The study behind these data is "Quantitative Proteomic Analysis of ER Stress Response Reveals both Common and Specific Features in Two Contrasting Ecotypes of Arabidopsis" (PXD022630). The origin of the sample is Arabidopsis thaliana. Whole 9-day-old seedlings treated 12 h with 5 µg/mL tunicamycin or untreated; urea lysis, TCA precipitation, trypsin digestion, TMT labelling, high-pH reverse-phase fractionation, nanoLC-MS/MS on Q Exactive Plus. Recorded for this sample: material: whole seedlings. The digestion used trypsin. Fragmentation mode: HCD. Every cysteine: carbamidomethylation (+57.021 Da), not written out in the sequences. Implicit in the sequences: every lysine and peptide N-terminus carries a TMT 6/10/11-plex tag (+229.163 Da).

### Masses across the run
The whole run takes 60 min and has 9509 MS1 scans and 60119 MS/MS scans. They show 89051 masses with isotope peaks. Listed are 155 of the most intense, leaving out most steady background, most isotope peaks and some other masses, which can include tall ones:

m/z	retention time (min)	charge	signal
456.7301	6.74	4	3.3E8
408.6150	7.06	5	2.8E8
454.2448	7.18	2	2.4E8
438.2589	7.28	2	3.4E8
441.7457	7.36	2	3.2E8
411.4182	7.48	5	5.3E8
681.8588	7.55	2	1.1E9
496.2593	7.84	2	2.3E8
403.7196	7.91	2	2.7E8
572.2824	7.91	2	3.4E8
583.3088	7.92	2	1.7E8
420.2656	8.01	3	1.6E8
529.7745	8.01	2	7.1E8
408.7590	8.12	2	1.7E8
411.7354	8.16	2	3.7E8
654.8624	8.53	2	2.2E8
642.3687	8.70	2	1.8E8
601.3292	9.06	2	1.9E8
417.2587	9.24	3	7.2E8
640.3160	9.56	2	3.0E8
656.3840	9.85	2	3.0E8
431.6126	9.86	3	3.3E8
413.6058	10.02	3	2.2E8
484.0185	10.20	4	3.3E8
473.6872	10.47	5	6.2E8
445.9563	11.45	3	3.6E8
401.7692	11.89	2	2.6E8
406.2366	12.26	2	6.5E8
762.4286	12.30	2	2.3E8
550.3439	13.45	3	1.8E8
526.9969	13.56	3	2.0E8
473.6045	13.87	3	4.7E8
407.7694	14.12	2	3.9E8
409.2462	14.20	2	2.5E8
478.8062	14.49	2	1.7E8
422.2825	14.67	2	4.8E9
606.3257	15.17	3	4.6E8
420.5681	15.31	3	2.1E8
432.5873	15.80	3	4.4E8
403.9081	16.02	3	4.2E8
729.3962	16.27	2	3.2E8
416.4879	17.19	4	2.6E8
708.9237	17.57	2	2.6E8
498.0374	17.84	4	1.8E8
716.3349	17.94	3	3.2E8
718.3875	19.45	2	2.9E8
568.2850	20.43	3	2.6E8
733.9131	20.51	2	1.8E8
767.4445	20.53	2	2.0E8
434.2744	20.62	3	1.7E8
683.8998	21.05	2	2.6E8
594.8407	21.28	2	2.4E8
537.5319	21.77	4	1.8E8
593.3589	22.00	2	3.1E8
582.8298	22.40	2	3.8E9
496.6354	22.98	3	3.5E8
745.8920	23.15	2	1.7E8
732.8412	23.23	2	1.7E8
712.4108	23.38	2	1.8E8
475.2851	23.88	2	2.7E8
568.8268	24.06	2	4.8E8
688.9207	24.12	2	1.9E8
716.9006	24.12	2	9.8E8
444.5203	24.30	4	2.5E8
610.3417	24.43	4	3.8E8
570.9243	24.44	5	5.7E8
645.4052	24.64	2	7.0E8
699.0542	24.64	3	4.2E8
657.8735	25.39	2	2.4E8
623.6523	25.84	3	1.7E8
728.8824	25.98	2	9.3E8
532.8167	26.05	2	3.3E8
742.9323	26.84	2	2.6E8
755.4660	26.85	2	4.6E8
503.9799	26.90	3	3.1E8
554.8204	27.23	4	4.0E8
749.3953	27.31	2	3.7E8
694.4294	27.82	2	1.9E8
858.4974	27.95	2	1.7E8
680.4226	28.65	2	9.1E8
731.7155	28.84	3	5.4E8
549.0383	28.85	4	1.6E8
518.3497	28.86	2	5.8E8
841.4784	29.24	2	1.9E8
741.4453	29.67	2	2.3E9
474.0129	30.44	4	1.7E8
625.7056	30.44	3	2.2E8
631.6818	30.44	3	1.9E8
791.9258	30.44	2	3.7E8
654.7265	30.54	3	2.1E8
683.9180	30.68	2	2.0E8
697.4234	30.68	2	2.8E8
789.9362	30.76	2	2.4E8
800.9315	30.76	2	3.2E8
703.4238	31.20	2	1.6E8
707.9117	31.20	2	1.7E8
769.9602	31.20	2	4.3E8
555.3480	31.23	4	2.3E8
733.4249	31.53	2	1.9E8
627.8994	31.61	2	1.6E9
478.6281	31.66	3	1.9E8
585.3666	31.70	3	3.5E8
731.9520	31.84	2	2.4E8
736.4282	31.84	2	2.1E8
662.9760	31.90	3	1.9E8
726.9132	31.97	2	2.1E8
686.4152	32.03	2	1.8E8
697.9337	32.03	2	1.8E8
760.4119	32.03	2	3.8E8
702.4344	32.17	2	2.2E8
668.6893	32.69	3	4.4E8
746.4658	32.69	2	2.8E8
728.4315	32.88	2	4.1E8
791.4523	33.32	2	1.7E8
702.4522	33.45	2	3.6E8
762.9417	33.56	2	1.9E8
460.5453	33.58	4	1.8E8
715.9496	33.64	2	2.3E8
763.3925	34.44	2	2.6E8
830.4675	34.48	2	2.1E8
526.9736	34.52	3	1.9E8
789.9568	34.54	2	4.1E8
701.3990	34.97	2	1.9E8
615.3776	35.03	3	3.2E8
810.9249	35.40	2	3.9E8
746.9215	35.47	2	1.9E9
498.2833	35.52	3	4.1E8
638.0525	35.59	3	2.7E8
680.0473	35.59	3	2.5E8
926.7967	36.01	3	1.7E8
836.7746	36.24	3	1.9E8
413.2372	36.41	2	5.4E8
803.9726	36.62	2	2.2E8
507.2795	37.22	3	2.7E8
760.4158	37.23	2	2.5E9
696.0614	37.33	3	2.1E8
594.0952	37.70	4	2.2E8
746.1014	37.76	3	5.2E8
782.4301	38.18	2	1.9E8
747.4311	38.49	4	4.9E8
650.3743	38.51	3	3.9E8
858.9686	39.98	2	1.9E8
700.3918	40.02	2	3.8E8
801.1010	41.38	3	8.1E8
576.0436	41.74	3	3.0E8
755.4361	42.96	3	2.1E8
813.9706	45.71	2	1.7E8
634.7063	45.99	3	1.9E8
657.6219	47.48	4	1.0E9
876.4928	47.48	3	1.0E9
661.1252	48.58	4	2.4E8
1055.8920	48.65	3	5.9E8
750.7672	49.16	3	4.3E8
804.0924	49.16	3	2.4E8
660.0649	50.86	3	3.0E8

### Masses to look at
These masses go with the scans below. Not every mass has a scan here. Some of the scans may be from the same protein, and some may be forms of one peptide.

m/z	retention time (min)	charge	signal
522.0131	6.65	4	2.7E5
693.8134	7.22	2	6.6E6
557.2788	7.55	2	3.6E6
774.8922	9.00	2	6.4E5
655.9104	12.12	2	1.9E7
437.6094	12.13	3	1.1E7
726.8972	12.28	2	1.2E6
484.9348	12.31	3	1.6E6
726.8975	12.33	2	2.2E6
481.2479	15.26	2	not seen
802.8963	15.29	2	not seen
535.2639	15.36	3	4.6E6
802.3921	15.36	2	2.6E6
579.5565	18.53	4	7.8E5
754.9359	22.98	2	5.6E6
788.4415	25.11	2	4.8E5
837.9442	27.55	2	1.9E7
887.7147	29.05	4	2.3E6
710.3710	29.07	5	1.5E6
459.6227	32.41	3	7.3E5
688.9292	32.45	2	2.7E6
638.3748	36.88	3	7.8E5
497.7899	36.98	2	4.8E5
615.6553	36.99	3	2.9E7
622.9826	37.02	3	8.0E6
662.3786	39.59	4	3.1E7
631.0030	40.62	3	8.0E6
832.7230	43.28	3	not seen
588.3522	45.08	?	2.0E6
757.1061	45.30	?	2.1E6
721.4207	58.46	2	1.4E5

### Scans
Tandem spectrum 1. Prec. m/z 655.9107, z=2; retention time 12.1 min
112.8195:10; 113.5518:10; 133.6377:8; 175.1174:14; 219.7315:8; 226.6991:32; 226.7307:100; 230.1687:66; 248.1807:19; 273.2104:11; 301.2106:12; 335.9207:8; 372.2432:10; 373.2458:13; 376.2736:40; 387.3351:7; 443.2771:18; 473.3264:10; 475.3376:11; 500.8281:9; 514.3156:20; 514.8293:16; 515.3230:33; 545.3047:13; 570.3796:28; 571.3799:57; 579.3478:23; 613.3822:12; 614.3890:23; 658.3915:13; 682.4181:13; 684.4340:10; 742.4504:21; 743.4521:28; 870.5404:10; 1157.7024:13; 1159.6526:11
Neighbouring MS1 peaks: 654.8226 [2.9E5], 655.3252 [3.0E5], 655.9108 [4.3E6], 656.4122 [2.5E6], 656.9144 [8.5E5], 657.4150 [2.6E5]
Peak assignments:
| m/z | ion |
|---|---|
| 230.1687 | cleaved tag |
| 273.2104 | a1 |
| 301.2106 | b1 |
| 372.2432 | b2 |
| 376.2736 | y1 |
| 443.2771 | b3 |
| 473.3264 | y2 |
| 514.3156 | b4 |
| 570.3796 | y3 |
| 613.3822 | b5 |
Candidate: AAAAVQPPK
Probability: 99%
Protein: RGG repeats nuclear RNA binding protein C (RGGC, Q9LVT8)

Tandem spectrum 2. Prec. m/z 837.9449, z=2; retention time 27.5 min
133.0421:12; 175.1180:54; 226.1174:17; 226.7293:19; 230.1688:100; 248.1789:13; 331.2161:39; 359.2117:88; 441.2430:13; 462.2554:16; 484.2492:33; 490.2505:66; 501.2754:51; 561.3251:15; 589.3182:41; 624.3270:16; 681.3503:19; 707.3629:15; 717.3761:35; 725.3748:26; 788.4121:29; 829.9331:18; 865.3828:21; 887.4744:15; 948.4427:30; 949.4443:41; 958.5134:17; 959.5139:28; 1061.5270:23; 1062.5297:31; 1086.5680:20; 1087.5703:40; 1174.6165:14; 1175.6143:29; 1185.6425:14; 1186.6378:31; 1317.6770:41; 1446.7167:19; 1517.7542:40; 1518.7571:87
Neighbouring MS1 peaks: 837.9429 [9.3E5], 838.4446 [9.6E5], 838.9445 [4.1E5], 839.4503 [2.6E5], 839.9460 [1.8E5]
Peak assignments:
| m/z | ion |
|---|---|
| 133.0421 | imm(C(cam)) |
| 175.1180 | y1 |
| 226.1174 | internal-PGA |
| 230.1688 | cleaved tag |
| 331.2161 | a1 |
| 359.2117 | b1 |
| 462.2554 | a2 |
| 484.2492 | y5-NH3 |
| 490.2505 | b2 |
| 501.2754 | y5 |
| 561.3251 | a3 |
| 589.3182 | b3 |
| 717.3761 | b4 |
| 788.4121 | b5 |
| 887.4744 | y8 |
| 948.4427 | b6 |
| 958.5134 | y9 |
| 1061.5270 | b7 |
| 1086.5680 | y10 |
| 1174.6165 | b8 |
| 1185.6425 | y11 |
Candidate: EMVQACLLPGATR
Probability: 99%
Protein: Small ribosomal subunit protein uS14c (rps14, P56804)

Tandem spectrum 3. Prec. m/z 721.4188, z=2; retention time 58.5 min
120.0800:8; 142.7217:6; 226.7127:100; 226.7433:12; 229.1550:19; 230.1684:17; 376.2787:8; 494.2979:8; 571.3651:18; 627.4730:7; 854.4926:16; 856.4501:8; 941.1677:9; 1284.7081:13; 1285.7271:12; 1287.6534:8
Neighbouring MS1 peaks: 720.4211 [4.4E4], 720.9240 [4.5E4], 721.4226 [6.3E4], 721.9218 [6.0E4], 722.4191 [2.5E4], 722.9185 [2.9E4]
Peak assignments: no ion series assigned
Candidate: no reliable match

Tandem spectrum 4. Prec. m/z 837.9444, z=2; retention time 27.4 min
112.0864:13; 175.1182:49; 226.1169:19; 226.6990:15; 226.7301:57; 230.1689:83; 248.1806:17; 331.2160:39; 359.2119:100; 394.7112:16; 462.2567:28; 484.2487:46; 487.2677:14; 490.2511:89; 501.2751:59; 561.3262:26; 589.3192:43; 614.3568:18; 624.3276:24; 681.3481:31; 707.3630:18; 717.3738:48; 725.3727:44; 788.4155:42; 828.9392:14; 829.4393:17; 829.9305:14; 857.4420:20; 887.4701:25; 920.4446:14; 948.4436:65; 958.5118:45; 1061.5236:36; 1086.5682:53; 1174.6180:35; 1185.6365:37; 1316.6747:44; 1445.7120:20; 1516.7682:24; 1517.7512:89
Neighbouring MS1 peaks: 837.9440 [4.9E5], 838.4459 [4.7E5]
The same precursor as scan 2 and at about the same time. Recurring here: that scan's b7, b8, y1, y5, y8, y9, y10 and y11.
Peak assignments:
| m/z | ion |
|---|---|
| 112.0864 | imm(R-NH3) |
| 175.1182 | y1 |
| 226.1169 | internal-PGA |
| 230.1689 | cleaved tag |
| 331.2160 | a1 |
| 359.2119 | b1 |
| 462.2567 | a2 |
| 484.2487 | y5-NH3 |
| 490.2511 | b2 |
| 501.2751 | y5 |
| 561.3262 | a3 |
| 589.3192 | b3 |
| 614.3568 | y6 |
| 717.3738 | b4 |
| 788.4155 | b5 |
| 828.9392 | p-H2O²⁺ |
| 829.4393 | p-NH3²⁺ |
| 829.9305 | p-NH3²⁺+i |
| 887.4701 | y8 |
| 920.4446 | a6 |
| 948.4436 | b6 |
| 958.5118 | y9 |
| 1061.5236 | b7 |
| 1086.5682 | y10 |
| 1174.6180 | b8 |
| 1185.6365 | y11 |
| 1316.6747 | y12 |
Candidate: EMVQACLLPGATR
Probability: 99%
Protein: Small ribosomal subunit protein uS14c (rps14, P56804)

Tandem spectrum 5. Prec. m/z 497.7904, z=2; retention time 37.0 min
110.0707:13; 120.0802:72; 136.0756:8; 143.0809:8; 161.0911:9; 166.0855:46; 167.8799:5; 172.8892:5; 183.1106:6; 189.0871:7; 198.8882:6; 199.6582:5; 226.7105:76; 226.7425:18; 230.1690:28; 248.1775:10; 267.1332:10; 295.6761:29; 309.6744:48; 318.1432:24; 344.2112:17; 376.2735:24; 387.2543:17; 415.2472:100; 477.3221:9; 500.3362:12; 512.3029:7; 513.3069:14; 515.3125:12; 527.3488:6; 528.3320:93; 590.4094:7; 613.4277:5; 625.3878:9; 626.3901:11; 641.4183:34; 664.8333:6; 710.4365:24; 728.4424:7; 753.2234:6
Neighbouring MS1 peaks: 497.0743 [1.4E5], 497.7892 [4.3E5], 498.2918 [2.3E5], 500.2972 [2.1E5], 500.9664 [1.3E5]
Peak assignments:
| m/z | ion |
|---|---|
| 120.0802 | imm(F) |
| 161.0911 | internal-ST-CO |
| 166.0855 | y1 |
| 189.0871 | internal-ST |
| 230.1690 | cleaved tag |
| 267.1332 | y2 |
| 344.2112 | b1 |
| 387.2543 | a2 |
| 415.2472 | b2 |
| 500.3362 | a3 |
| 528.3320 | b3 |
| 613.4277 | a4 |
| 641.4183 | b4 |
| 710.4365 | b5-H2O |
| 728.4424 | b5 |
Candidate: NALLSTF
Probability: 99%
Protein: Peroxisomal membrane protein 11D (PEX11D, O80845) (or a close relative)

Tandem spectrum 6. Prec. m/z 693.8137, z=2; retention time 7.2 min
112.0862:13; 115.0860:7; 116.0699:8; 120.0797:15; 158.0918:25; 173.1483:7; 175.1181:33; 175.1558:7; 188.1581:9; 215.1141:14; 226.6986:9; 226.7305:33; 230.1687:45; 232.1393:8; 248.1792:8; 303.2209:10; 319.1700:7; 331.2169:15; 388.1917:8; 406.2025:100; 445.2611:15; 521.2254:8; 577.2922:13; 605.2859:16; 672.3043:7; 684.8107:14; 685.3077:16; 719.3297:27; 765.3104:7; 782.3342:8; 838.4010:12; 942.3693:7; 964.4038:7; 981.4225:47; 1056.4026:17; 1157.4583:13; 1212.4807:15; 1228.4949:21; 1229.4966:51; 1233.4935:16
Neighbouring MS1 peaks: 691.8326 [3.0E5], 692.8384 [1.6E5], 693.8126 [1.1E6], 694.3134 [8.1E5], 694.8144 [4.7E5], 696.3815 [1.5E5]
Peak assignments:
| m/z | ion |
|---|---|
| 112.0862 | imm(R-NH3) |
| 120.0797 | imm(F) |
| 158.0918 | y1-NH3 |
| 175.1181 | y1 |
| 215.1141 | y2-NH3 |
| 230.1687 | cleaved tag |
| 232.1393 | y2 |
| 303.2209 | a1 |
| 319.1700 | y3 |
| 331.2169 | b1 |
| 388.1917 | y4-H2O |
| 406.2025 | y4 |
| 445.2611 | b2 |
| 521.2254 | y5 |
| 577.2922 | a3 |
| 605.2859 | b3 |
| 684.8107 | p-H2O²⁺ |
| 685.3077 | p-NH3²⁺ |
| 719.3297 | b4 |
| 765.3104 | y7-NH3 |
| 782.3342 | y7 |
| 942.3693 | y8 |
| 964.4038 | b6-NH3 |
| 981.4225 | b6 |
| 1056.4026 | y9 |
Candidate: TNCNFDSSGR
Probability: 99%
Protein: Osmotin-like protein OSM34 (OSM34, P50700)

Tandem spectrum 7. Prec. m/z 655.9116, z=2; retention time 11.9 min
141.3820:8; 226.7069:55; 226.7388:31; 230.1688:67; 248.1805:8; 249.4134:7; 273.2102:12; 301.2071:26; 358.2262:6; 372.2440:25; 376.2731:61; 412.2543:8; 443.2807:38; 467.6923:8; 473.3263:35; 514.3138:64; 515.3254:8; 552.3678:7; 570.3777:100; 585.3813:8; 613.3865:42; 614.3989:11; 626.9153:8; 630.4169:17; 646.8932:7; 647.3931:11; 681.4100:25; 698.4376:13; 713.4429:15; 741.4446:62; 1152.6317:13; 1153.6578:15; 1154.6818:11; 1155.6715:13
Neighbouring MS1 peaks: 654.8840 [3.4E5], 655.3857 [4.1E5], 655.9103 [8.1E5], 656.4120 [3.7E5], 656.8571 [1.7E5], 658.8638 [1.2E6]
Same precursor as scan 1 and at about the same time. Recurring here: that scan's b1, b2, b3, b4, b5, y1, y2 and y3.
Peak assignments:
| m/z | ion |
|---|---|
| 230.1688 | cleaved tag |
| 273.2102 | a1 |
| 301.2071 | b1 |
| 372.2440 | b2 |
| 376.2731 | y1 |
| 443.2807 | b3 |
| 473.3263 | y2 |
| 514.3138 | b4 |
| 515.3254 | b4+i |
| 552.3678 | y3-H2O |
| 570.3777 | y3 |
| 613.3865 | b5 |
| 614.3989 | b5+i |
| 647.3931 | p-NH3²⁺ |
| 681.4100 | y4-NH3 |
| 698.4376 | y4 |
| 713.4429 | a6 |
| 741.4446 | b6 |
Candidate: AAAAVQPPK
Probability: 99%
Protein: RGG repeats nuclear RNA binding protein C (RGGC, Q9LVT8)

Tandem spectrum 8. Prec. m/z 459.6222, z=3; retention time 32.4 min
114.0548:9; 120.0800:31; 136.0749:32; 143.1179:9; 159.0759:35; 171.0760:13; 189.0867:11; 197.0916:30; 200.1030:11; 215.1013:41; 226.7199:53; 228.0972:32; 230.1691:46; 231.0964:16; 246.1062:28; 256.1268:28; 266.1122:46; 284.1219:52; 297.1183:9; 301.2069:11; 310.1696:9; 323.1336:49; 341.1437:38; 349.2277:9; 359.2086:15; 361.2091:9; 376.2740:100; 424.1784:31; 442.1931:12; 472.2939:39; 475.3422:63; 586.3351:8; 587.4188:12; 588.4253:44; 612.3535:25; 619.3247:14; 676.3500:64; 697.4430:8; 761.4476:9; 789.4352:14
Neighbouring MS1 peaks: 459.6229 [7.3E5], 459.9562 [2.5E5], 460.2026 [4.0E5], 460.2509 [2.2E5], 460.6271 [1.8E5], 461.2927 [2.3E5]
Peak assignments:
| m/z | ion |
|---|---|
| 230.1691 | cleaved tag |
| 359.2086 | b1 |
| 376.2740 | y1 |
| 472.2939 | b2 |
| 475.3422 | y2 |
| 588.4253 | y3 |
| 612.3535 | b4-CH4SO |
| 619.3247 | b3 |
| 676.3500 | b4 |
| 761.4476 | a5 |
| 789.4352 | b5 |
Candidate: ELM[Oxidation]GLLVK
Probability: 99%
Protein: Probable phosphoglucomutase, cytoplasmic 2 (At1g70730, Q9SGC1)

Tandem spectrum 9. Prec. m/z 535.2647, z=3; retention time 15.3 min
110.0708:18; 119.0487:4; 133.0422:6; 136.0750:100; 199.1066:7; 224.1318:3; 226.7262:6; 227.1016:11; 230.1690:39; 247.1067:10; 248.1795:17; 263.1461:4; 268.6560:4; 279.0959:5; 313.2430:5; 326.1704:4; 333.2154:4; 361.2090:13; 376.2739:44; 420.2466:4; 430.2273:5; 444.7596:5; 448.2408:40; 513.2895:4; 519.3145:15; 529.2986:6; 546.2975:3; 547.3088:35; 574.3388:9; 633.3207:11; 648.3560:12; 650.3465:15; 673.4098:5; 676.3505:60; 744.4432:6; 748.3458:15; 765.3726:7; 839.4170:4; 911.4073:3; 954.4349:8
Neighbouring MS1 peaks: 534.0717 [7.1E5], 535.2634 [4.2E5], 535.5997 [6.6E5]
Peak assignments:
| m/z | ion |
|---|---|
| 133.0422 | imm(C(cam)) |
| 136.0750 | imm(Y) |
| 230.1690 | cleaved tag |
| 268.6560 | y2²⁺ |
| 279.0959 | internal-YD |
| 333.2154 | a1 |
| 361.2090 | b1 |
| 376.2739 | y1 |
| 420.2466 | a2 |
| 430.2273 | b2-H2O |
| 448.2408 | b2 |
| 519.3145 | a3 |
| 529.2986 | b3-H2O |
| 547.3088 | b3 |
| 633.3207 | y3-NH3 |
| 648.3560 | a4 |
| 650.3465 | y3 |
| 676.3505 | b4 |
| 748.3458 | y4-NH3 |
| 765.3726 | y4 |
| 839.4170 | b5 |
| 911.4073 | y5-NH3 |
| 954.4349 | b6 |
Candidate: MSVEYDNCK
Probability: 99%
Protein: Chaperonin 60 subunit beta 2, chloroplastic (CPN60B2, Q9LJE4)

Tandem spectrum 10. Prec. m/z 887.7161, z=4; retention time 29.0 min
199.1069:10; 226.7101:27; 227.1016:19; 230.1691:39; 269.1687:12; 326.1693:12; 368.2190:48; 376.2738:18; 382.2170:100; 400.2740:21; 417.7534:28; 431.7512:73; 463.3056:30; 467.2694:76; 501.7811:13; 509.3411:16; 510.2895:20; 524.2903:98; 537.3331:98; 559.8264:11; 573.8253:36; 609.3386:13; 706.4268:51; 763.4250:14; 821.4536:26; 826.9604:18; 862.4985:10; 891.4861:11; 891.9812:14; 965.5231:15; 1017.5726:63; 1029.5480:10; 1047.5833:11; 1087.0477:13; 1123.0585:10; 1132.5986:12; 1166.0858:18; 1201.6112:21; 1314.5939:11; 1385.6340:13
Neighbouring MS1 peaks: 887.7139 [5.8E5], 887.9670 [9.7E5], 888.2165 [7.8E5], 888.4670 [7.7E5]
Peak assignments:
| m/z | ion |
|---|---|
| 199.1069 | internal-PE-CO |
| 227.1016 | internal-PE |
| 230.1691 | cleaved tag |
| 269.1687 | b3²⁺ |
| 326.1693 | internal-PEV |
| 376.2738 | y1 |
| 382.2170 | b5²⁺ |
| 400.2740 | b2 |
| 431.7512 | b6²⁺ |
| 463.3056 | y2 |
| 467.2694 | b7²⁺ |
| 509.3411 | a3 |
| 524.2903 | b8²⁺ |
| 537.3331 | b3 |
| 573.8253 | b9²⁺ |
| 609.3386 | b10²⁺ |
| 706.4268 | y5 |
| 763.4250 | b5 |
| 821.4536 | y6 |
| 826.9604 | y11²⁺ |
| 862.4985 | b6 |
| 891.4861 | y12²⁺ |
| 891.9812 | y12²⁺+i |
| 1017.5726 | y8 |
| 1029.5480 | y14²⁺ |
| 1047.5833 | b8 |
| 1087.0477 | y15²⁺ |
| 1132.5986 | y9 |
| 1166.0858 | y17²⁺ |
| 1201.6112 | y18²⁺ |
Candidate: GIHPEVANVASADEFEYKDPVDGSVSK
Probability: 99%
Protein: Probable phosphoglucomutase, cytoplasmic 2 (At1g70730, Q9SGC1)

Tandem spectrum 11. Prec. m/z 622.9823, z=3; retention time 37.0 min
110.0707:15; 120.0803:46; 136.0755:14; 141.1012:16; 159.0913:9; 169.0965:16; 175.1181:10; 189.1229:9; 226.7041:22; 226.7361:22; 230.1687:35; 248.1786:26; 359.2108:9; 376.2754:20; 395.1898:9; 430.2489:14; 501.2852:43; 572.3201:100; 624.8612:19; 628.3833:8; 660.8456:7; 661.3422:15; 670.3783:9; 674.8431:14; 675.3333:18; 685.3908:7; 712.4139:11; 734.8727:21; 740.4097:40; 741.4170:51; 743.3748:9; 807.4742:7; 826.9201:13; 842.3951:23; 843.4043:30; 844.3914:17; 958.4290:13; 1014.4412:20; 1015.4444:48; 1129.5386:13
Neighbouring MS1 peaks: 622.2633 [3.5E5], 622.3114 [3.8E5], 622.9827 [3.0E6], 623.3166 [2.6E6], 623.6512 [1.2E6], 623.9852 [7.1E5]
Peak assignments: no ion series assigned
Candidate: not identified

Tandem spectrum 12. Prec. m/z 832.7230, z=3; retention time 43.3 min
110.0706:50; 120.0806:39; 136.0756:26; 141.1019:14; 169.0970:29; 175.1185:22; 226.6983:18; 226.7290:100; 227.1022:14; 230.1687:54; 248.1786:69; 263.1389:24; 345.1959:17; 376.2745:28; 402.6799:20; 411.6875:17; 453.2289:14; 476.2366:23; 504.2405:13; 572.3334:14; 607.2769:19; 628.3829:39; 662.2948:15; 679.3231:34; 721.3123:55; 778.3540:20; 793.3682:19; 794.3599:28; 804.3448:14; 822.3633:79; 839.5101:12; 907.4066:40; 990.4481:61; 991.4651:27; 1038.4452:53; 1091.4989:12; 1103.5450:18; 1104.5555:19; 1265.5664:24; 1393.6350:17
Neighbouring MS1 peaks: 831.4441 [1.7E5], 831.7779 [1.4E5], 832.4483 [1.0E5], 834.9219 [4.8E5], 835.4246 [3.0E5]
Peak assignments:
| m/z | ion |
|---|---|
| 120.0806 | imm(F) |
| 141.1019 | internal-PA-CO |
| 169.0970 | internal-PA |
| 175.1185 | y1 |
| 227.1022 | internal-PE |
| 230.1687 | cleaved tag |
| 345.1959 | b1 |
| 453.2289 | y3 |
| 476.2366 | b2 |
| 607.2769 | b3 |
| 662.2948 | y5-NH3 |
| 679.3231 | y5 |
| 721.3123 | b4 |
| 793.3682 | y6 |
| 804.3448 | b5-H2O |
| 822.3633 | b5 |
| 907.4066 | y7 |
| 990.4481 | b7 |
| 991.4651 | b7+i |
| 1038.4452 | y8 |
| 1103.5450 | b8 |
| 1104.5555 | b8+i |
| 1265.5664 | y10 |
| 1393.6350 | y11 |
Candidate: DMMNTPAIQNLMNNPEFMR
Probability: 99%
Protein: Ubiquitin domain-containing protein DSK2b (DSK2B, Q9SII8)

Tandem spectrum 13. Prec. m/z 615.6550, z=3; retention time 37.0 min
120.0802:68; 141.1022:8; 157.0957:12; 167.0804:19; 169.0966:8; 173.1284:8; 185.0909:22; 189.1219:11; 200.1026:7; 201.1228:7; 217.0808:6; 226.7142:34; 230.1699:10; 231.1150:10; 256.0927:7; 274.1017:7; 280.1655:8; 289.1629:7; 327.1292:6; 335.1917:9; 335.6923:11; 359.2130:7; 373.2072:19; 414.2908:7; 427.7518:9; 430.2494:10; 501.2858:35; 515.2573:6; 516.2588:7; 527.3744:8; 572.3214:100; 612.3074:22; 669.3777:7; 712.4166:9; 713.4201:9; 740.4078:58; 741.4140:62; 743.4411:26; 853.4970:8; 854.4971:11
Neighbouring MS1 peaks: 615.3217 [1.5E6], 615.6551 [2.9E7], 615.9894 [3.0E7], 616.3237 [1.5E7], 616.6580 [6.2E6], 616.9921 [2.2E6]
Peak assignments:
| m/z | ion |
|---|---|
| 120.0802 | imm(F) |
| 141.1022 | internal-AP-CO |
| 157.0957 | internal-PS-CO |
| 167.0804 | internal-PS-H2O |
| 169.0966 | internal-AP |
| 173.1284 | internal-SL-CO |
| 185.0909 | internal-PS |
| 189.1219 | y2 |
| 200.1026 | internal-AQ |
| 201.1228 | internal-SL |
| 217.0808 | internal-DT |
| 230.1699 | cleaved tag |
| 256.0927 | internal-GDT-H2O |
| 274.1017 | internal-GDT |
| 359.2130 | b1 |
| 373.2072 | y4 |
| 430.2494 | b2 |
| 501.2858 | b3 |
| 572.3214 | b4 |
| 669.3777 | b5 |
| 712.4166 | a6 |
| 740.4078 | b6 |
| 853.4970 | b7 |
Candidate: EAAAPAIGDTAQFPSLG
Probability: 99%
Protein: RGG repeats nuclear RNA binding protein C (RGGC, Q9LVT8)
Further peaks fit a co-eluting peptide: AILSEFTEIPPENR/3 at m/z 615.67, with y2 289.1629, b2 414.2908, y4 515.2573, b3 527.3744, y5 612.3074, b5 743.4411

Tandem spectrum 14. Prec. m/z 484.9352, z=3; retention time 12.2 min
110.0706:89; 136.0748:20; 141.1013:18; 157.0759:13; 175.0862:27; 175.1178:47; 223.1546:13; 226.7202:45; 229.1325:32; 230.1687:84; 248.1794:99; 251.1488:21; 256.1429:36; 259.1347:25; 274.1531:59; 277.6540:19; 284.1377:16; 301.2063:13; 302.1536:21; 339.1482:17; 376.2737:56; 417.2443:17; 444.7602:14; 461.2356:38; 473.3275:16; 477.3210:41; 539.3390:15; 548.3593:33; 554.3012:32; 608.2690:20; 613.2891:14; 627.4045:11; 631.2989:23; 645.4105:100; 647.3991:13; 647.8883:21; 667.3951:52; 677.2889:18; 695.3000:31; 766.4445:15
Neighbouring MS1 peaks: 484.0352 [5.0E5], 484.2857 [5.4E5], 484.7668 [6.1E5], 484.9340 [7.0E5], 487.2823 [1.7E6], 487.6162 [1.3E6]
Peak assignments:
| m/z | ion |
|---|---|
| 230.1687 | cleaved tag |
| 301.2063 | b1 |
| 376.2737 | y1 |
| 461.2356 | b2 |
| 477.3210 | y2 |
| 548.3593 | y3 |
| 608.2690 | b3 |
| 627.4045 | y4-H2O |
| 631.2989 | b4-CH4SO |
| 645.4105 | y4 |
| 677.2889 | b4-H2O |
| 695.3000 | b4 |
Candidate: ACM[Oxidation]SLPATK
Probability: 99%
Protein: Chorismate synthase, chloroplastic (EMB1144, P57720)

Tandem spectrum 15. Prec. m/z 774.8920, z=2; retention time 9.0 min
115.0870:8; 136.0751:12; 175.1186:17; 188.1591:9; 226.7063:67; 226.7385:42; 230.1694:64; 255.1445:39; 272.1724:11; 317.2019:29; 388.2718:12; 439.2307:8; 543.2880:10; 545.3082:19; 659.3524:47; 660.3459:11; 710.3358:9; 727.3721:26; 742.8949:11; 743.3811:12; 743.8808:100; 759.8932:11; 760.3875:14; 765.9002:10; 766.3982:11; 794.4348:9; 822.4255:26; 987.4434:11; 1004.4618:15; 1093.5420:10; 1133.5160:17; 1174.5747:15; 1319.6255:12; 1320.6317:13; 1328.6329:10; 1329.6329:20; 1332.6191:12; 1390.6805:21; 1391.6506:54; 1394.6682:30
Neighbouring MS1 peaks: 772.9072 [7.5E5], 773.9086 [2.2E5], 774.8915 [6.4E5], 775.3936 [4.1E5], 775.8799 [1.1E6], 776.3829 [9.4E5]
Peak assignments:
| m/z | ion |
|---|---|
| 136.0751 | imm(Y) |
| 175.1186 | y1 |
| 230.1694 | cleaved tag |
| 255.1445 | y2-NH3 |
| 272.1724 | y2 |
| 317.2019 | b1 |
| 388.2718 | a2 |
| 439.2307 | y4-NH3 |
| 543.2880 | y5 |
| 545.3082 | b3 |
| 659.3524 | b4 |
| 660.3459 | b4+i |
| 710.3358 | y7-NH3 |
| 727.3721 | y7 |
| 765.9002 | p-H2O²⁺ |
| 766.3982 | p-NH3²⁺ |
| 822.4255 | b5 |
| 987.4434 | y9-NH3 |
| 1004.4618 | y9 |
| 1093.5420 | b8 |
| 1133.5160 | y10 |
Candidate: SVENYPSSPSPR
Probability: 99%
Protein: MLO-like protein 2 (MLO2, Q9SXB6)

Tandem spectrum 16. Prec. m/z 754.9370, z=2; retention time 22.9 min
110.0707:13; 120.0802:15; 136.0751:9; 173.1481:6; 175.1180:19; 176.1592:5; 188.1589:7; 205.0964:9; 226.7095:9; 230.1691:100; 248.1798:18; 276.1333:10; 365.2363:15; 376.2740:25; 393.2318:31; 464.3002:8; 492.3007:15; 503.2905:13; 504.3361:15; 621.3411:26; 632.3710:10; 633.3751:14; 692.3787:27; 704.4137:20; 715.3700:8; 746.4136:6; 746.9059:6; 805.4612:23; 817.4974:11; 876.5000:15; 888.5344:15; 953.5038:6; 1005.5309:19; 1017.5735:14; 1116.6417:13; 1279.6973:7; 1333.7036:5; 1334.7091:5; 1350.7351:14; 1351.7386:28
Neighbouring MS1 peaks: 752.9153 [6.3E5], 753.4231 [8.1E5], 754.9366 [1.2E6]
Peak assignments:
| m/z | ion |
|---|---|
| 136.0751 | imm(Y) |
| 230.1691 | cleaved tag |
| 365.2363 | a1 |
| 376.2740 | y1 |
| 393.2318 | b1 |
| 464.3002 | a2 |
| 492.3007 | b2 |
| 504.3361 | y2 |
| 621.3411 | b3 |
| 633.3751 | y3 |
| 692.3787 | b4 |
| 704.4137 | y4 |
| 805.4612 | b5 |
| 817.4974 | y5 |
| 876.5000 | b6 |
| 888.5344 | y6 |
| 1005.5309 | b7 |
| 1017.5735 | y7 |
| 1116.6417 | y8 |
Candidate: YVEALAEQK
Probability: 99%
Protein: At1g48200 (At1g48200, Q6NPH1)

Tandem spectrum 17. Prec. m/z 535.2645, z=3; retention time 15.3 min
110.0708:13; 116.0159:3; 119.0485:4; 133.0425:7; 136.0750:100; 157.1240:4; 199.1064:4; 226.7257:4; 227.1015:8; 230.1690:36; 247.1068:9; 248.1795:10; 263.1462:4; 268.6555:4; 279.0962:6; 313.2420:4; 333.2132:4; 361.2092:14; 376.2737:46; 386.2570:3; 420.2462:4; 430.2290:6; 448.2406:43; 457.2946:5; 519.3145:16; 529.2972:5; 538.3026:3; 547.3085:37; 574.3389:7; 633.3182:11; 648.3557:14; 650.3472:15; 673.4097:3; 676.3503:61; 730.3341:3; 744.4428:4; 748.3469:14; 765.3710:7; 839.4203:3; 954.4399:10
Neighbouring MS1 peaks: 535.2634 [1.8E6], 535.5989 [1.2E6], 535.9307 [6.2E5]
Same precursor as scan 9 and at about the same time. The peaks in common include that scan's b3, b4, b5, b6, y1, y2²⁺, y3 and y4.
Peak assignments:
| m/z | ion |
|---|---|
| 133.0425 | imm(C(cam)) |
| 136.0750 | imm(Y) |
| 230.1690 | cleaved tag |
| 268.6555 | y2²⁺ |
| 279.0962 | internal-YD |
| 333.2132 | a1 |
| 361.2092 | b1 |
| 376.2737 | y1 |
| 420.2462 | a2 |
| 430.2290 | b2-H2O |
| 448.2406 | b2 |
| 519.3145 | a3 |
| 529.2972 | b3-H2O |
| 547.3085 | b3 |
| 633.3182 | y3-NH3 |
| 648.3557 | a4 |
| 650.3472 | y3 |
| 676.3503 | b4 |
| 748.3469 | y4-NH3 |
| 765.3710 | y4 |
| 839.4203 | b5 |
| 954.4399 | b6 |
Candidate: MSVEYDNCK
Probability: 99%
Protein: Chaperonin 60 subunit beta 2, chloroplastic (CPN60B2, Q9LJE4)

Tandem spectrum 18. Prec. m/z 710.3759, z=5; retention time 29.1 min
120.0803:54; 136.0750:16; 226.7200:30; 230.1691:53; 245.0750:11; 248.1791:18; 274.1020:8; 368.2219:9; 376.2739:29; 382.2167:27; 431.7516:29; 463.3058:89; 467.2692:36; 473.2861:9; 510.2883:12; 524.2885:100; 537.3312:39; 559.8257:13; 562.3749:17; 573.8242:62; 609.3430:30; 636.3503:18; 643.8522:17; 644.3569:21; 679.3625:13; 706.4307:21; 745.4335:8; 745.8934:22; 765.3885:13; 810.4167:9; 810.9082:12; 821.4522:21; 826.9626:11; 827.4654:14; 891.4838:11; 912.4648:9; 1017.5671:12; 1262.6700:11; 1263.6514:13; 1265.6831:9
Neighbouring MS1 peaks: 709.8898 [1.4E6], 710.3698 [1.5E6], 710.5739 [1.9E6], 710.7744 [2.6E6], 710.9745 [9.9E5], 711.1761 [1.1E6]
Same neutral mass as scan 10, in a different charge state and at about the same time. Recurring here: scan 10's b10²⁺, y1, y2, y5, y6, y8, y11²⁺ and y12²⁺.
Peak assignments:
| m/z | ion |
|---|---|
| 120.0803 | imm(F) |
| 136.0750 | imm(Y) |
| 230.1691 | cleaved tag |
| 245.0750 | internal-DE |
| 274.1020 | internal-SAD |
| 376.2739 | y1 |
| 382.2167 | b5²⁺ |
| 431.7516 | b6²⁺ |
| 463.3058 | y2 |
| 467.2692 | b7²⁺ |
| 473.2861 | internal-KD |
| 524.2885 | b8²⁺ |
| 537.3312 | b3 |
| 562.3749 | y3 |
| 573.8242 | b9²⁺ |
| 609.3430 | b10²⁺ |
| 636.3503 | internal-YKD |
| 643.8522 | b11-H2O²⁺ |
| 644.3569 | b11-H2O²⁺+i |
| 706.4307 | y5 |
| 745.4335 | y10²⁺ |
| 745.8934 | b13²⁺ |
| 765.3885 | internal-EYKD |
| 810.4167 | b14²⁺ |
| 810.9082 | b14²⁺+i |
| 821.4522 | y6 |
| 826.9626 | y11²⁺ |
| 827.4654 | y11²⁺+i |
| 891.4838 | y12²⁺ |
| 1017.5671 | y8 |
Candidate: GIHPEVANVASADEFEYKDPVDGSVSK
Probability: 99%
Protein: Probable phosphoglucomutase, cytoplasmic 2 (At1g70730, Q9SGC1)

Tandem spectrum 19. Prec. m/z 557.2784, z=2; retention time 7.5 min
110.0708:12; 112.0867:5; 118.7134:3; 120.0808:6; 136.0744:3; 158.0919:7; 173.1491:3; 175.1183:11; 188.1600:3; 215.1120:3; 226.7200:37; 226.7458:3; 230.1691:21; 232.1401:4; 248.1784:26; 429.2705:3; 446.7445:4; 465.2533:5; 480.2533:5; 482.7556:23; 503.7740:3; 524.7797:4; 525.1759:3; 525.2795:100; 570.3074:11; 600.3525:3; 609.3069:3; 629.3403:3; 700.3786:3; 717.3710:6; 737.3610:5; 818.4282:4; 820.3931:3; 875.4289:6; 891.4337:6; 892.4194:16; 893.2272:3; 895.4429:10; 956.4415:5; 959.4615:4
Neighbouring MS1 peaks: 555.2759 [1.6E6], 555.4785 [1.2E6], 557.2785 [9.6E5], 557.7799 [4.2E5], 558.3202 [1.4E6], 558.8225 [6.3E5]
Peak assignments:
| m/z | ion |
|---|---|
| 112.0867 | imm(R-NH3) |
| 120.0808 | imm(F) |
| 158.0919 | y1-NH3 |
| 175.1183 | y1 |
| 215.1120 | y2-NH3 |
| 230.1691 | cleaved tag |
| 232.1401 | y2 |
| 480.2533 | y4 |
| 525.2795 | p-CH4SO²⁺ |
| 570.3074 | b3-CH4SO |
| 609.3069 | y5 |
| 717.3710 | b4-CH4SO |
| 737.3610 | y6 |
| 818.4282 | b5-CH4SO |
Candidate: M[Oxidation]QEFTGR
Probability: 90%
Protein: Probable phosphoglucomutase, cytoplasmic 2 (At1g70730, Q9SGC1)

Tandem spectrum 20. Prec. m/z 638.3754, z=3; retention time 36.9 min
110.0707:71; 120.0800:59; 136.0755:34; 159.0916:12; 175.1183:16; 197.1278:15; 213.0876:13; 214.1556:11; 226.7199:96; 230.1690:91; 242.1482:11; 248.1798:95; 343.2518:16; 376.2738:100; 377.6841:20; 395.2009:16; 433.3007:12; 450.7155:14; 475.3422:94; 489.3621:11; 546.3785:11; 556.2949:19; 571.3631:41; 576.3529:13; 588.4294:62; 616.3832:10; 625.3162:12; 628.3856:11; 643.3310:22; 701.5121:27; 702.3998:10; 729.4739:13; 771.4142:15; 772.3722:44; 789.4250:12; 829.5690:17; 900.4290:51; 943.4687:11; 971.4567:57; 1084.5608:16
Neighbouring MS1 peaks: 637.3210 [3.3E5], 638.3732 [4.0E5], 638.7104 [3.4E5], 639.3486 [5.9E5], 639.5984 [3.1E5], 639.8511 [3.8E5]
Peak assignments:
| m/z | ion |
|---|---|
| 136.0755 | imm(Y) |
| 214.1556 | internal-IQ-CO |
| 230.1690 | cleaved tag |
| 242.1482 | internal-IQ |
| 376.2738 | y1 |
| 475.3422 | y2 |
| 556.2949 | b2 |
| 588.4294 | y3 |
| 625.3162 | b3-H2O |
| 643.3310 | b3 |
| 701.5121 | y4 |
| 772.3722 | b4 |
| 829.5690 | y5 |
| 900.4290 | b5 |
| 943.4687 | a6 |
| 971.4567 | b6 |
| 1084.5608 | b7 |
Candidate: YYSEQAIQIIVK
Probability: 99%
Protein: Probable phosphoglucomutase, cytoplasmic 2 (At1g70730, Q9SGC1)

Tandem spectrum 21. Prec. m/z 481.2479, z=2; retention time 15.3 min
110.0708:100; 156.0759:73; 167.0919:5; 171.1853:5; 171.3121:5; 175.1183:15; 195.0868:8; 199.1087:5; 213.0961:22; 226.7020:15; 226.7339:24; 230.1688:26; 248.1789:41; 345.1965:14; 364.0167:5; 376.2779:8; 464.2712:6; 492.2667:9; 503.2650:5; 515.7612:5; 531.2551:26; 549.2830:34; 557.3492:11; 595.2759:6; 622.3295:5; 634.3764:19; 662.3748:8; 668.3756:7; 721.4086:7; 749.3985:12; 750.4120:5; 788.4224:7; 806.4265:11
Peak assignments:
| m/z | ion |
|---|---|
| 110.0708 | imm(H) |
| 156.0759 | y1 |
| 195.0868 | y2-H2O |
| 213.0961 | y2 |
| 230.1688 | cleaved tag |
| 345.1965 | b1 |
| 464.2712 | a2 |
| 492.2667 | b2 |
| 549.2830 | b3 |
| 634.3764 | a4 |
| 662.3748 | b4 |
| 721.4086 | a5 |
| 749.3985 | b5 |
| 750.4120 | b5+i |
| 788.4224 | b6-H2O |
| 806.4265 | b6 |
Candidate: DFGLSGH
Probability: 99%
Protein: Small ribosomal subunit protein uS14c (rps14, P56804)

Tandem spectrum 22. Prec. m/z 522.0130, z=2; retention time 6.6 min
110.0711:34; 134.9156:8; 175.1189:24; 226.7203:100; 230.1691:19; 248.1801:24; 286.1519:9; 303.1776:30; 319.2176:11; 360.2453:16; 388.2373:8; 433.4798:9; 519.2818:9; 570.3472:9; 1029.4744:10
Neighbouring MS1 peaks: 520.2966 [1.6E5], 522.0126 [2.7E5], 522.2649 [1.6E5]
Peak assignments: no ion series assigned
Candidate: no peptide assigned

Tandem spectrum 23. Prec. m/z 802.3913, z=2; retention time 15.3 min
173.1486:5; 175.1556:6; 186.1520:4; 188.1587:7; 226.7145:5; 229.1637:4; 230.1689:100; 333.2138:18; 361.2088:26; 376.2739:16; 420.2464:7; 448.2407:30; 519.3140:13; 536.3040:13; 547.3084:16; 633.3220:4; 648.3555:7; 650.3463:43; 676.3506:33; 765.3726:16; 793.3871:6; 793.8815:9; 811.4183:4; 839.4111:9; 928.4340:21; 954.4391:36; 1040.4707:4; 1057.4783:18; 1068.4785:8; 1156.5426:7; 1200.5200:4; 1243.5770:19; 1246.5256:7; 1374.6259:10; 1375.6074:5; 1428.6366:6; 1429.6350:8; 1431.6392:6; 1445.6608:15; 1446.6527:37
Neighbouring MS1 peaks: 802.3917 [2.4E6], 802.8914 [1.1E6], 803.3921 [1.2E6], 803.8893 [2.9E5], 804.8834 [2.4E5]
Same neutral mass as scan 17, at another charge and at about the same time. Recurring here: that scan's b2, b3, b4, b5, b6, y1, y3 and y4.
Peak assignments:
| m/z | ion |
|---|---|
| 230.1689 | cleaved tag |
| 333.2138 | a1 |
| 361.2088 | b1 |
| 376.2739 | y1 |
| 420.2464 | a2 |
| 448.2407 | b2 |
| 519.3140 | a3 |
| 536.3040 | y2 |
| 547.3084 | b3 |
| 633.3220 | y3-NH3 |
| 648.3555 | a4 |
| 650.3463 | y3 |
| 676.3506 | b4 |
| 765.3726 | y4 |
| 793.3871 | p-H2O²⁺ |
| 793.8815 | p-NH3²⁺ |
| 811.4183 | a5 |
| 839.4111 | b5 |
| 928.4340 | y5 |
| 954.4391 | b6 |
| 1057.4783 | y6 |
| 1068.4785 | b7 |
| 1156.5426 | y7 |
| 1243.5770 | y8 |
Candidate: MSVEYDNCK
Probability: 99%
Protein: Chaperonin 60 subunit beta 2, chloroplastic (CPN60B2, Q9LJE4)

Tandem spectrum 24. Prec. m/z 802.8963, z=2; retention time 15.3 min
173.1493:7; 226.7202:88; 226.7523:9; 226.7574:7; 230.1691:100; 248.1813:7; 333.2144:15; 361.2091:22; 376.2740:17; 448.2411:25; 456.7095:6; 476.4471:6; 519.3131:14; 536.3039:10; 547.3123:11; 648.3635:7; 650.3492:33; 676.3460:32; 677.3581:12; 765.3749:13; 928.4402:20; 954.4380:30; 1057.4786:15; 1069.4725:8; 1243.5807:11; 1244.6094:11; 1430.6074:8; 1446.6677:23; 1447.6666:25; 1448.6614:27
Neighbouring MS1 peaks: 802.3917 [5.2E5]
Peak assignments:
| m/z | ion |
|---|---|
| 230.1691 | cleaved tag |
| 333.2144 | a1 |
| 361.2091 | b1 |
| 376.2740 | y1 |
| 448.2411 | b2 |
| 519.3131 | a3 |
| 536.3039 | y2 |
| 547.3123 | b3 |
| 648.3635 | a4 |
| 650.3492 | y3 |
| 676.3460 | b4 |
| 677.3581 | b4+i |
| 765.3749 | y4 |
| 928.4402 | y5 |
| 954.4380 | b6 |
| 1057.4786 | y6 |
| 1243.5807 | y8 |
Candidate: MSVEYDNCK selected as M+1
Probability: 99%
Protein: Chaperonin 60 subunit beta 2, chloroplastic (CPN60B2, Q9LJE4)

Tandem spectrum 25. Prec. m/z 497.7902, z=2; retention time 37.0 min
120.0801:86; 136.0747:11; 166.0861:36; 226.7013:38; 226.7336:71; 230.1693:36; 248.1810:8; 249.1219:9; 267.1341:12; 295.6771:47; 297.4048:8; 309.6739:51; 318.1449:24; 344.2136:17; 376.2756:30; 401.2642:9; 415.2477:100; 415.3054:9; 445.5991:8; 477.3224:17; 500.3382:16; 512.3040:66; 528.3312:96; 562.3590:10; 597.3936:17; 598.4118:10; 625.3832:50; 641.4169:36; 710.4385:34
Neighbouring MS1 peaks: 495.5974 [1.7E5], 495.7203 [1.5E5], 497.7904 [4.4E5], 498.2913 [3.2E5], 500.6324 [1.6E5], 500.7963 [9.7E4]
Same precursor as scan 5 and at about the same time. The peaks in common include that scan's b1, b2, b3, b4, y1 and y2.
Peak assignments:
| m/z | ion |
|---|---|
| 120.0801 | imm(F) |
| 166.0861 | y1 |
| 230.1693 | cleaved tag |
| 249.1219 | y2-H2O |
| 267.1341 | y2 |
| 344.2136 | b1 |
| 415.2477 | b2 |
| 500.3382 | a3 |
| 528.3312 | b3 |
| 641.4169 | b4 |
| 710.4385 | b5-H2O |
Candidate: NALLSTF
Probability: 99%
Protein: Peroxisomal membrane protein 11D (PEX11D, O80845) (or a close relative)

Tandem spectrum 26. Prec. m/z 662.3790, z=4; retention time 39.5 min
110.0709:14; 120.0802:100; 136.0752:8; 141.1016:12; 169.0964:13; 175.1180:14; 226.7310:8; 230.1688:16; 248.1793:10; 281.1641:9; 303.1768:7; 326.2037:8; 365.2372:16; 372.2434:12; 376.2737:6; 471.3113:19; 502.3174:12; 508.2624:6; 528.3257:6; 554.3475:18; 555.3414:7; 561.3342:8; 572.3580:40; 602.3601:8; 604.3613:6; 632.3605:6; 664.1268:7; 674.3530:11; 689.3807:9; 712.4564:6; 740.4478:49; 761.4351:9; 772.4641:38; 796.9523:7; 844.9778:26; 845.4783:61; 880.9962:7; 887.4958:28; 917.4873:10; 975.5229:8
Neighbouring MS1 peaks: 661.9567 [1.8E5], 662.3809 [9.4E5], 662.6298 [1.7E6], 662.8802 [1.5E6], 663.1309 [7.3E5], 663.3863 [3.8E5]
Peak assignments: no ion series assigned
Candidate: no reliable match

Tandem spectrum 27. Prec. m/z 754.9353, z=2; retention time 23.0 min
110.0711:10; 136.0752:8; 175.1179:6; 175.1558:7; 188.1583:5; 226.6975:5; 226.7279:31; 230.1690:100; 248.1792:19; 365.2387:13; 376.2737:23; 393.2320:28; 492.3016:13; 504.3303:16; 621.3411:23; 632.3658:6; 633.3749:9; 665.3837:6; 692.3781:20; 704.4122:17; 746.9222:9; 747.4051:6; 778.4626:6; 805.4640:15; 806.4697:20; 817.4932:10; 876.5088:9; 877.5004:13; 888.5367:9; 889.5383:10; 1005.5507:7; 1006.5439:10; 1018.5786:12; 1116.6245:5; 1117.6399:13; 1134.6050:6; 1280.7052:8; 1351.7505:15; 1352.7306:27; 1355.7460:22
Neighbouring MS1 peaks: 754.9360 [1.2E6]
Same precursor as scan 16 and at about the same time. Recurring here: scan 16's b6, b7, y1, y2, y3, y4, y5 and y6.
Peak assignments:
| m/z | ion |
|---|---|
| 136.0752 | imm(Y) |
| 230.1690 | cleaved tag |
| 365.2387 | a1 |
| 376.2737 | y1 |
| 393.2320 | b1 |
| 492.3016 | b2 |
| 504.3303 | y2 |
| 621.3411 | b3 |
| 633.3749 | y3 |
| 692.3781 | b4 |
| 704.4122 | y4 |
| 805.4640 | b5 |
| 817.4932 | y5 |
| 876.5088 | b6 |
| 888.5367 | y6 |
| 1005.5507 | b7 |
Candidate: YVEALAEQK
Probability: 99%
Protein: At1g48200 (At1g48200, Q6NPH1)

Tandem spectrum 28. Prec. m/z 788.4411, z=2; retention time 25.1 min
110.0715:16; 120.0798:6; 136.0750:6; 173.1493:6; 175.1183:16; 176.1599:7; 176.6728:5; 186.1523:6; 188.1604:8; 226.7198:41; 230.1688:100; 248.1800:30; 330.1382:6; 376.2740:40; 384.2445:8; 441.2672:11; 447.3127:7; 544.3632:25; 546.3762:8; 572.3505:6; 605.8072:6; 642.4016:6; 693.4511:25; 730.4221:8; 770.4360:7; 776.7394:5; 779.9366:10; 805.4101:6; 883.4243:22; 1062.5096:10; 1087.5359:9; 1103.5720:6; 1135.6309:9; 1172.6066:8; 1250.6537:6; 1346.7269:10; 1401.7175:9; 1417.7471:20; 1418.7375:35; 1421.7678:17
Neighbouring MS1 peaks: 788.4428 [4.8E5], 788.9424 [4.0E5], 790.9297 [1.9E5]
Peak assignments:
| m/z | ion |
|---|---|
| 120.0798 | imm(F) |
| 230.1688 | cleaved tag |
| 376.2740 | y1 |
| 384.2445 | b2 |
| 441.2672 | b3 |
| 546.3762 | y3 |
| 693.4511 | y4 |
| 779.9366 | p-NH3²⁺ |
| 883.4243 | b7 |
| 1087.5359 | b9 |
| 1135.6309 | y8 |
Candidate: PGGPTEDFGIK
Probability: 99%
Protein: Probable phosphoglucomutase, cytoplasmic 2 (At1g70730, Q9SGC1) (or a close relative)

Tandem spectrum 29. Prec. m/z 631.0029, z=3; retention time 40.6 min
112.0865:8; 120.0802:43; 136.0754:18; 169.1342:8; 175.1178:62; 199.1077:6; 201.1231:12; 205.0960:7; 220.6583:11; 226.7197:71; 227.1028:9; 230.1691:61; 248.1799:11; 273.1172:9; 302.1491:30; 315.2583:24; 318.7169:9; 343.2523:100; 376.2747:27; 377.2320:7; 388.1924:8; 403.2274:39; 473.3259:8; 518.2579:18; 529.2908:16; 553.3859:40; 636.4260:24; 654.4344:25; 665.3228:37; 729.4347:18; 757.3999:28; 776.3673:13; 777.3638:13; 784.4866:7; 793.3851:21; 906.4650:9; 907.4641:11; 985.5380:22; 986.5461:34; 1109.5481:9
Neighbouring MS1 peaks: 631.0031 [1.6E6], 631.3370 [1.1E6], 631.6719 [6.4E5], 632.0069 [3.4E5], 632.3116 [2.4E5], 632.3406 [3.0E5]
Peak assignments:
| m/z | ion |
|---|---|
| 112.0865 | imm(R-NH3) |
| 120.0802 | imm(F) |
| 175.1178 | y1 |
| 230.1691 | cleaved tag |
| 273.1172 | y2-NH3 |
| 315.2583 | a1 |
| 343.2523 | b1 |
| 388.1924 | y6-H2O²⁺ |
| 403.2274 | y3 |
| 518.2579 | y4 |
| 553.3859 | b3 |
| 636.4260 | b4-H2O |
| 654.4344 | b4 |
| 665.3228 | y5 |
| 793.3851 | y6 |
| 906.4650 | y7 |
| 985.5380 | b7 |
Candidate: IPLTESDLQFDLDR
Probability: 99%
Protein: Chorismate synthase, chloroplastic (EMB1144, P57720)

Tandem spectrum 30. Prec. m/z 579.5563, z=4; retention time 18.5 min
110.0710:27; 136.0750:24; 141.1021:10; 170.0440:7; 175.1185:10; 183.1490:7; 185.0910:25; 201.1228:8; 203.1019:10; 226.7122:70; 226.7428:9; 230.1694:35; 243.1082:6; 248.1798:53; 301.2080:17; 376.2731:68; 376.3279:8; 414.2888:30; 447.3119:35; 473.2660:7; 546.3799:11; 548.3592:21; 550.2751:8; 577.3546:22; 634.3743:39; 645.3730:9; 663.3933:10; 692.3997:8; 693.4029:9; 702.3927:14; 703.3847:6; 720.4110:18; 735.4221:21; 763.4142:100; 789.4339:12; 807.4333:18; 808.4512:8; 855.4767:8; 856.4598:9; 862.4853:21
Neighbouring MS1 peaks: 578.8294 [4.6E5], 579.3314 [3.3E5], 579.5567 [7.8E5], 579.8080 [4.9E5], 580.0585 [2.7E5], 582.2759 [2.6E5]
Peak assignments:
| m/z | ion |
|---|---|
| 136.0750 | imm(Y) |
| 185.0910 | internal-TT-H2O |
| 201.1228 | internal-VT |
| 203.1019 | internal-TT |
| 230.1694 | cleaved tag |
| 243.1082 | internal-NQ |
| 301.2080 | b1 |
| 376.2731 | y1 |
| 414.2888 | b2 |
| 447.3119 | y2 |
| 548.3592 | y3 |
| 577.3546 | b3 |
| 634.3743 | b4 |
| 645.3730 | y4-H2O |
| 663.3933 | y4 |
| 702.3927 | y5-H2O |
| 703.3847 | y5-NH3 |
| 720.4110 | y5 |
| 735.4221 | a5 |
| 763.4142 | b5 |
| 789.4339 | y6-H2O |
| 807.4333 | y6 |
| 862.4853 | b6 |
Candidate: AIYGEVTTTTNQSGDTAK
Probability: 99%
Protein: At1g48200 (At1g48200, Q6NPH1)

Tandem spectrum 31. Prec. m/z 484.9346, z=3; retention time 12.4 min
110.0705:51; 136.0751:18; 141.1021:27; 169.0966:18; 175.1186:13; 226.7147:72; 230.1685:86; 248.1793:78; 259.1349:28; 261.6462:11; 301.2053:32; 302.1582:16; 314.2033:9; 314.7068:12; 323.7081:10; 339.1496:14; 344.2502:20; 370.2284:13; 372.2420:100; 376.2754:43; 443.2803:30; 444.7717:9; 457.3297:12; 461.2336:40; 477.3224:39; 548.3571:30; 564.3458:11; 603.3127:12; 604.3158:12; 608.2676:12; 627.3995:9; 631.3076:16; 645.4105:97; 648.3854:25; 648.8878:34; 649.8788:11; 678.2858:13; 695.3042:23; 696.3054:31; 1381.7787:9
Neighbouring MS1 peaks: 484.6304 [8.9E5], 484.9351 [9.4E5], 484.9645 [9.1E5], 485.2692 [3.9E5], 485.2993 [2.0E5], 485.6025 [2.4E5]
Same precursor as scan 14 and at about the same time. Recurring here: that scan's b1, b2, b3, b4, y1, y2, y3 and y4.
Peak assignments:
| m/z | ion |
|---|---|
| 230.1685 | cleaved tag |
| 301.2053 | b1 |
| 314.2033 | y4-H2O²⁺ |
| 376.2754 | y1 |
| 461.2336 | b2 |
| 477.3224 | y2 |
| 548.3571 | y3 |
| 608.2676 | b3 |
| 627.3995 | y4-H2O |
| 631.3076 | b4-CH4SO |
| 645.4105 | y4 |
| 695.3042 | b4 |
Candidate: ACM[Oxidation]SLPATK
Probability: 99%
Protein: Chorismate synthase, chloroplastic (EMB1144, P57720)

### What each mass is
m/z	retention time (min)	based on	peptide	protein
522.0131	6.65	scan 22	unknown	-
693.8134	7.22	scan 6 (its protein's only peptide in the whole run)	TNCNFDSSGR	OSM34 (rests on one peptide)
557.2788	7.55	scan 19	M[Oxidation]QEFTGR	At1g70730
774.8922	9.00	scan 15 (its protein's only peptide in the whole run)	SVENYPSSPSPR	MLO2 (rests on one peptide)
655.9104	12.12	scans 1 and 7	AAAAVQPPK	RGGC
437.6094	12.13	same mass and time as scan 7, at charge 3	AAAAVQPPK	RGGC
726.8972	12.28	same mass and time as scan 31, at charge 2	ACM[Oxidation]SLPATK	EMB1144
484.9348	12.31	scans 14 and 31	ACM[Oxidation]SLPATK	EMB1144
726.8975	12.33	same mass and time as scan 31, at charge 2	ACM[Oxidation]SLPATK	EMB1144
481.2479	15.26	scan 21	DFGLSGH	rps14
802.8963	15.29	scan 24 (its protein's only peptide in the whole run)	MSVEYDNCK selected as M+1	CPN60B2 (rests on one peptide)
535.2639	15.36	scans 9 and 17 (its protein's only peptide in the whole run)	MSVEYDNCK	CPN60B2 (rests on one peptide)
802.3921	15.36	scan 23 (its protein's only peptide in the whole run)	MSVEYDNCK	CPN60B2 (rests on one peptide)
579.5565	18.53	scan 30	AIYGEVTTTTNQSGDTAK	At1g48200 (Q6NPH1)
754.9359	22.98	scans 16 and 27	YVEALAEQK	At1g48200 (Q6NPH1)
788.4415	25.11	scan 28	PGGPTEDFGIK	At1g70730 (or a close relative)
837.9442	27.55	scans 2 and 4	EMVQACLLPGATR	rps14
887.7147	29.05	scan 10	GIHPEVANVASADEFEYKDPVDGSVSK	At1g70730
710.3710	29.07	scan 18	GIHPEVANVASADEFEYKDPVDGSVSK	At1g70730
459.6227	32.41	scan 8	ELM[Oxidation]GLLVK	At1g70730
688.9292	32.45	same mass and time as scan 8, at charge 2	ELM[Oxidation]GLLVK	At1g70730
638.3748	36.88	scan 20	YYSEQAIQIIVK	At1g70730
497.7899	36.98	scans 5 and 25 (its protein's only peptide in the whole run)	NALLSTF	PEX11D (or a close relative) (rests on one peptide)
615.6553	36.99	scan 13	EAAAPAIGDTAQFPSLG	RGGC
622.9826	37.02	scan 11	unknown	-
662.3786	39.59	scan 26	unknown	-
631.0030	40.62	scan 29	IPLTESDLQFDLDR	EMB1144
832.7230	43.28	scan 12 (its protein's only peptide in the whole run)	DMMNTPAIQNLMNNPEFMR	DSK2B (rests on one peptide)
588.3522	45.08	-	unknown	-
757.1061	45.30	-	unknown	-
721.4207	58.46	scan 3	unknown	-

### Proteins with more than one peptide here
- Scans 1, 7 and 13: 2 peptides of RGG repeats nuclear RNA binding protein C (RGGC, Q9LVT8). These scans cover residues 31-39 and 341-357 of its 357 residues.
- Scans 2, 4 and 21: 2 peptides of Small ribosomal subunit protein uS14c (rps14, P56804). These scans cover residues 75-81 and 85-97 of its 100 residues.
- Scans 8, 10, 18, 19, 20 and 28: 5 peptides of Probable phosphoglucomutase, cytoplasmic 2 (At1g70730, Q9SGC1). These scans cover residues 66-77, 127-137, 462-469, 483-509 and 572-578 of its 585 residues. 1 of the peptides could also come from a close relative.
- Scans 14, 29 and 31: 2 peptides of Chorismate synthase, chloroplastic (EMB1144, P57720). These scans cover residues 83-96 and 289-297 of its 436 residues.
- Scans 16, 27 and 30: 2 peptides of At1g48200 (At1g48200, Q6NPH1). These scans cover residues 40-48 and 89-106 of its 118 residues.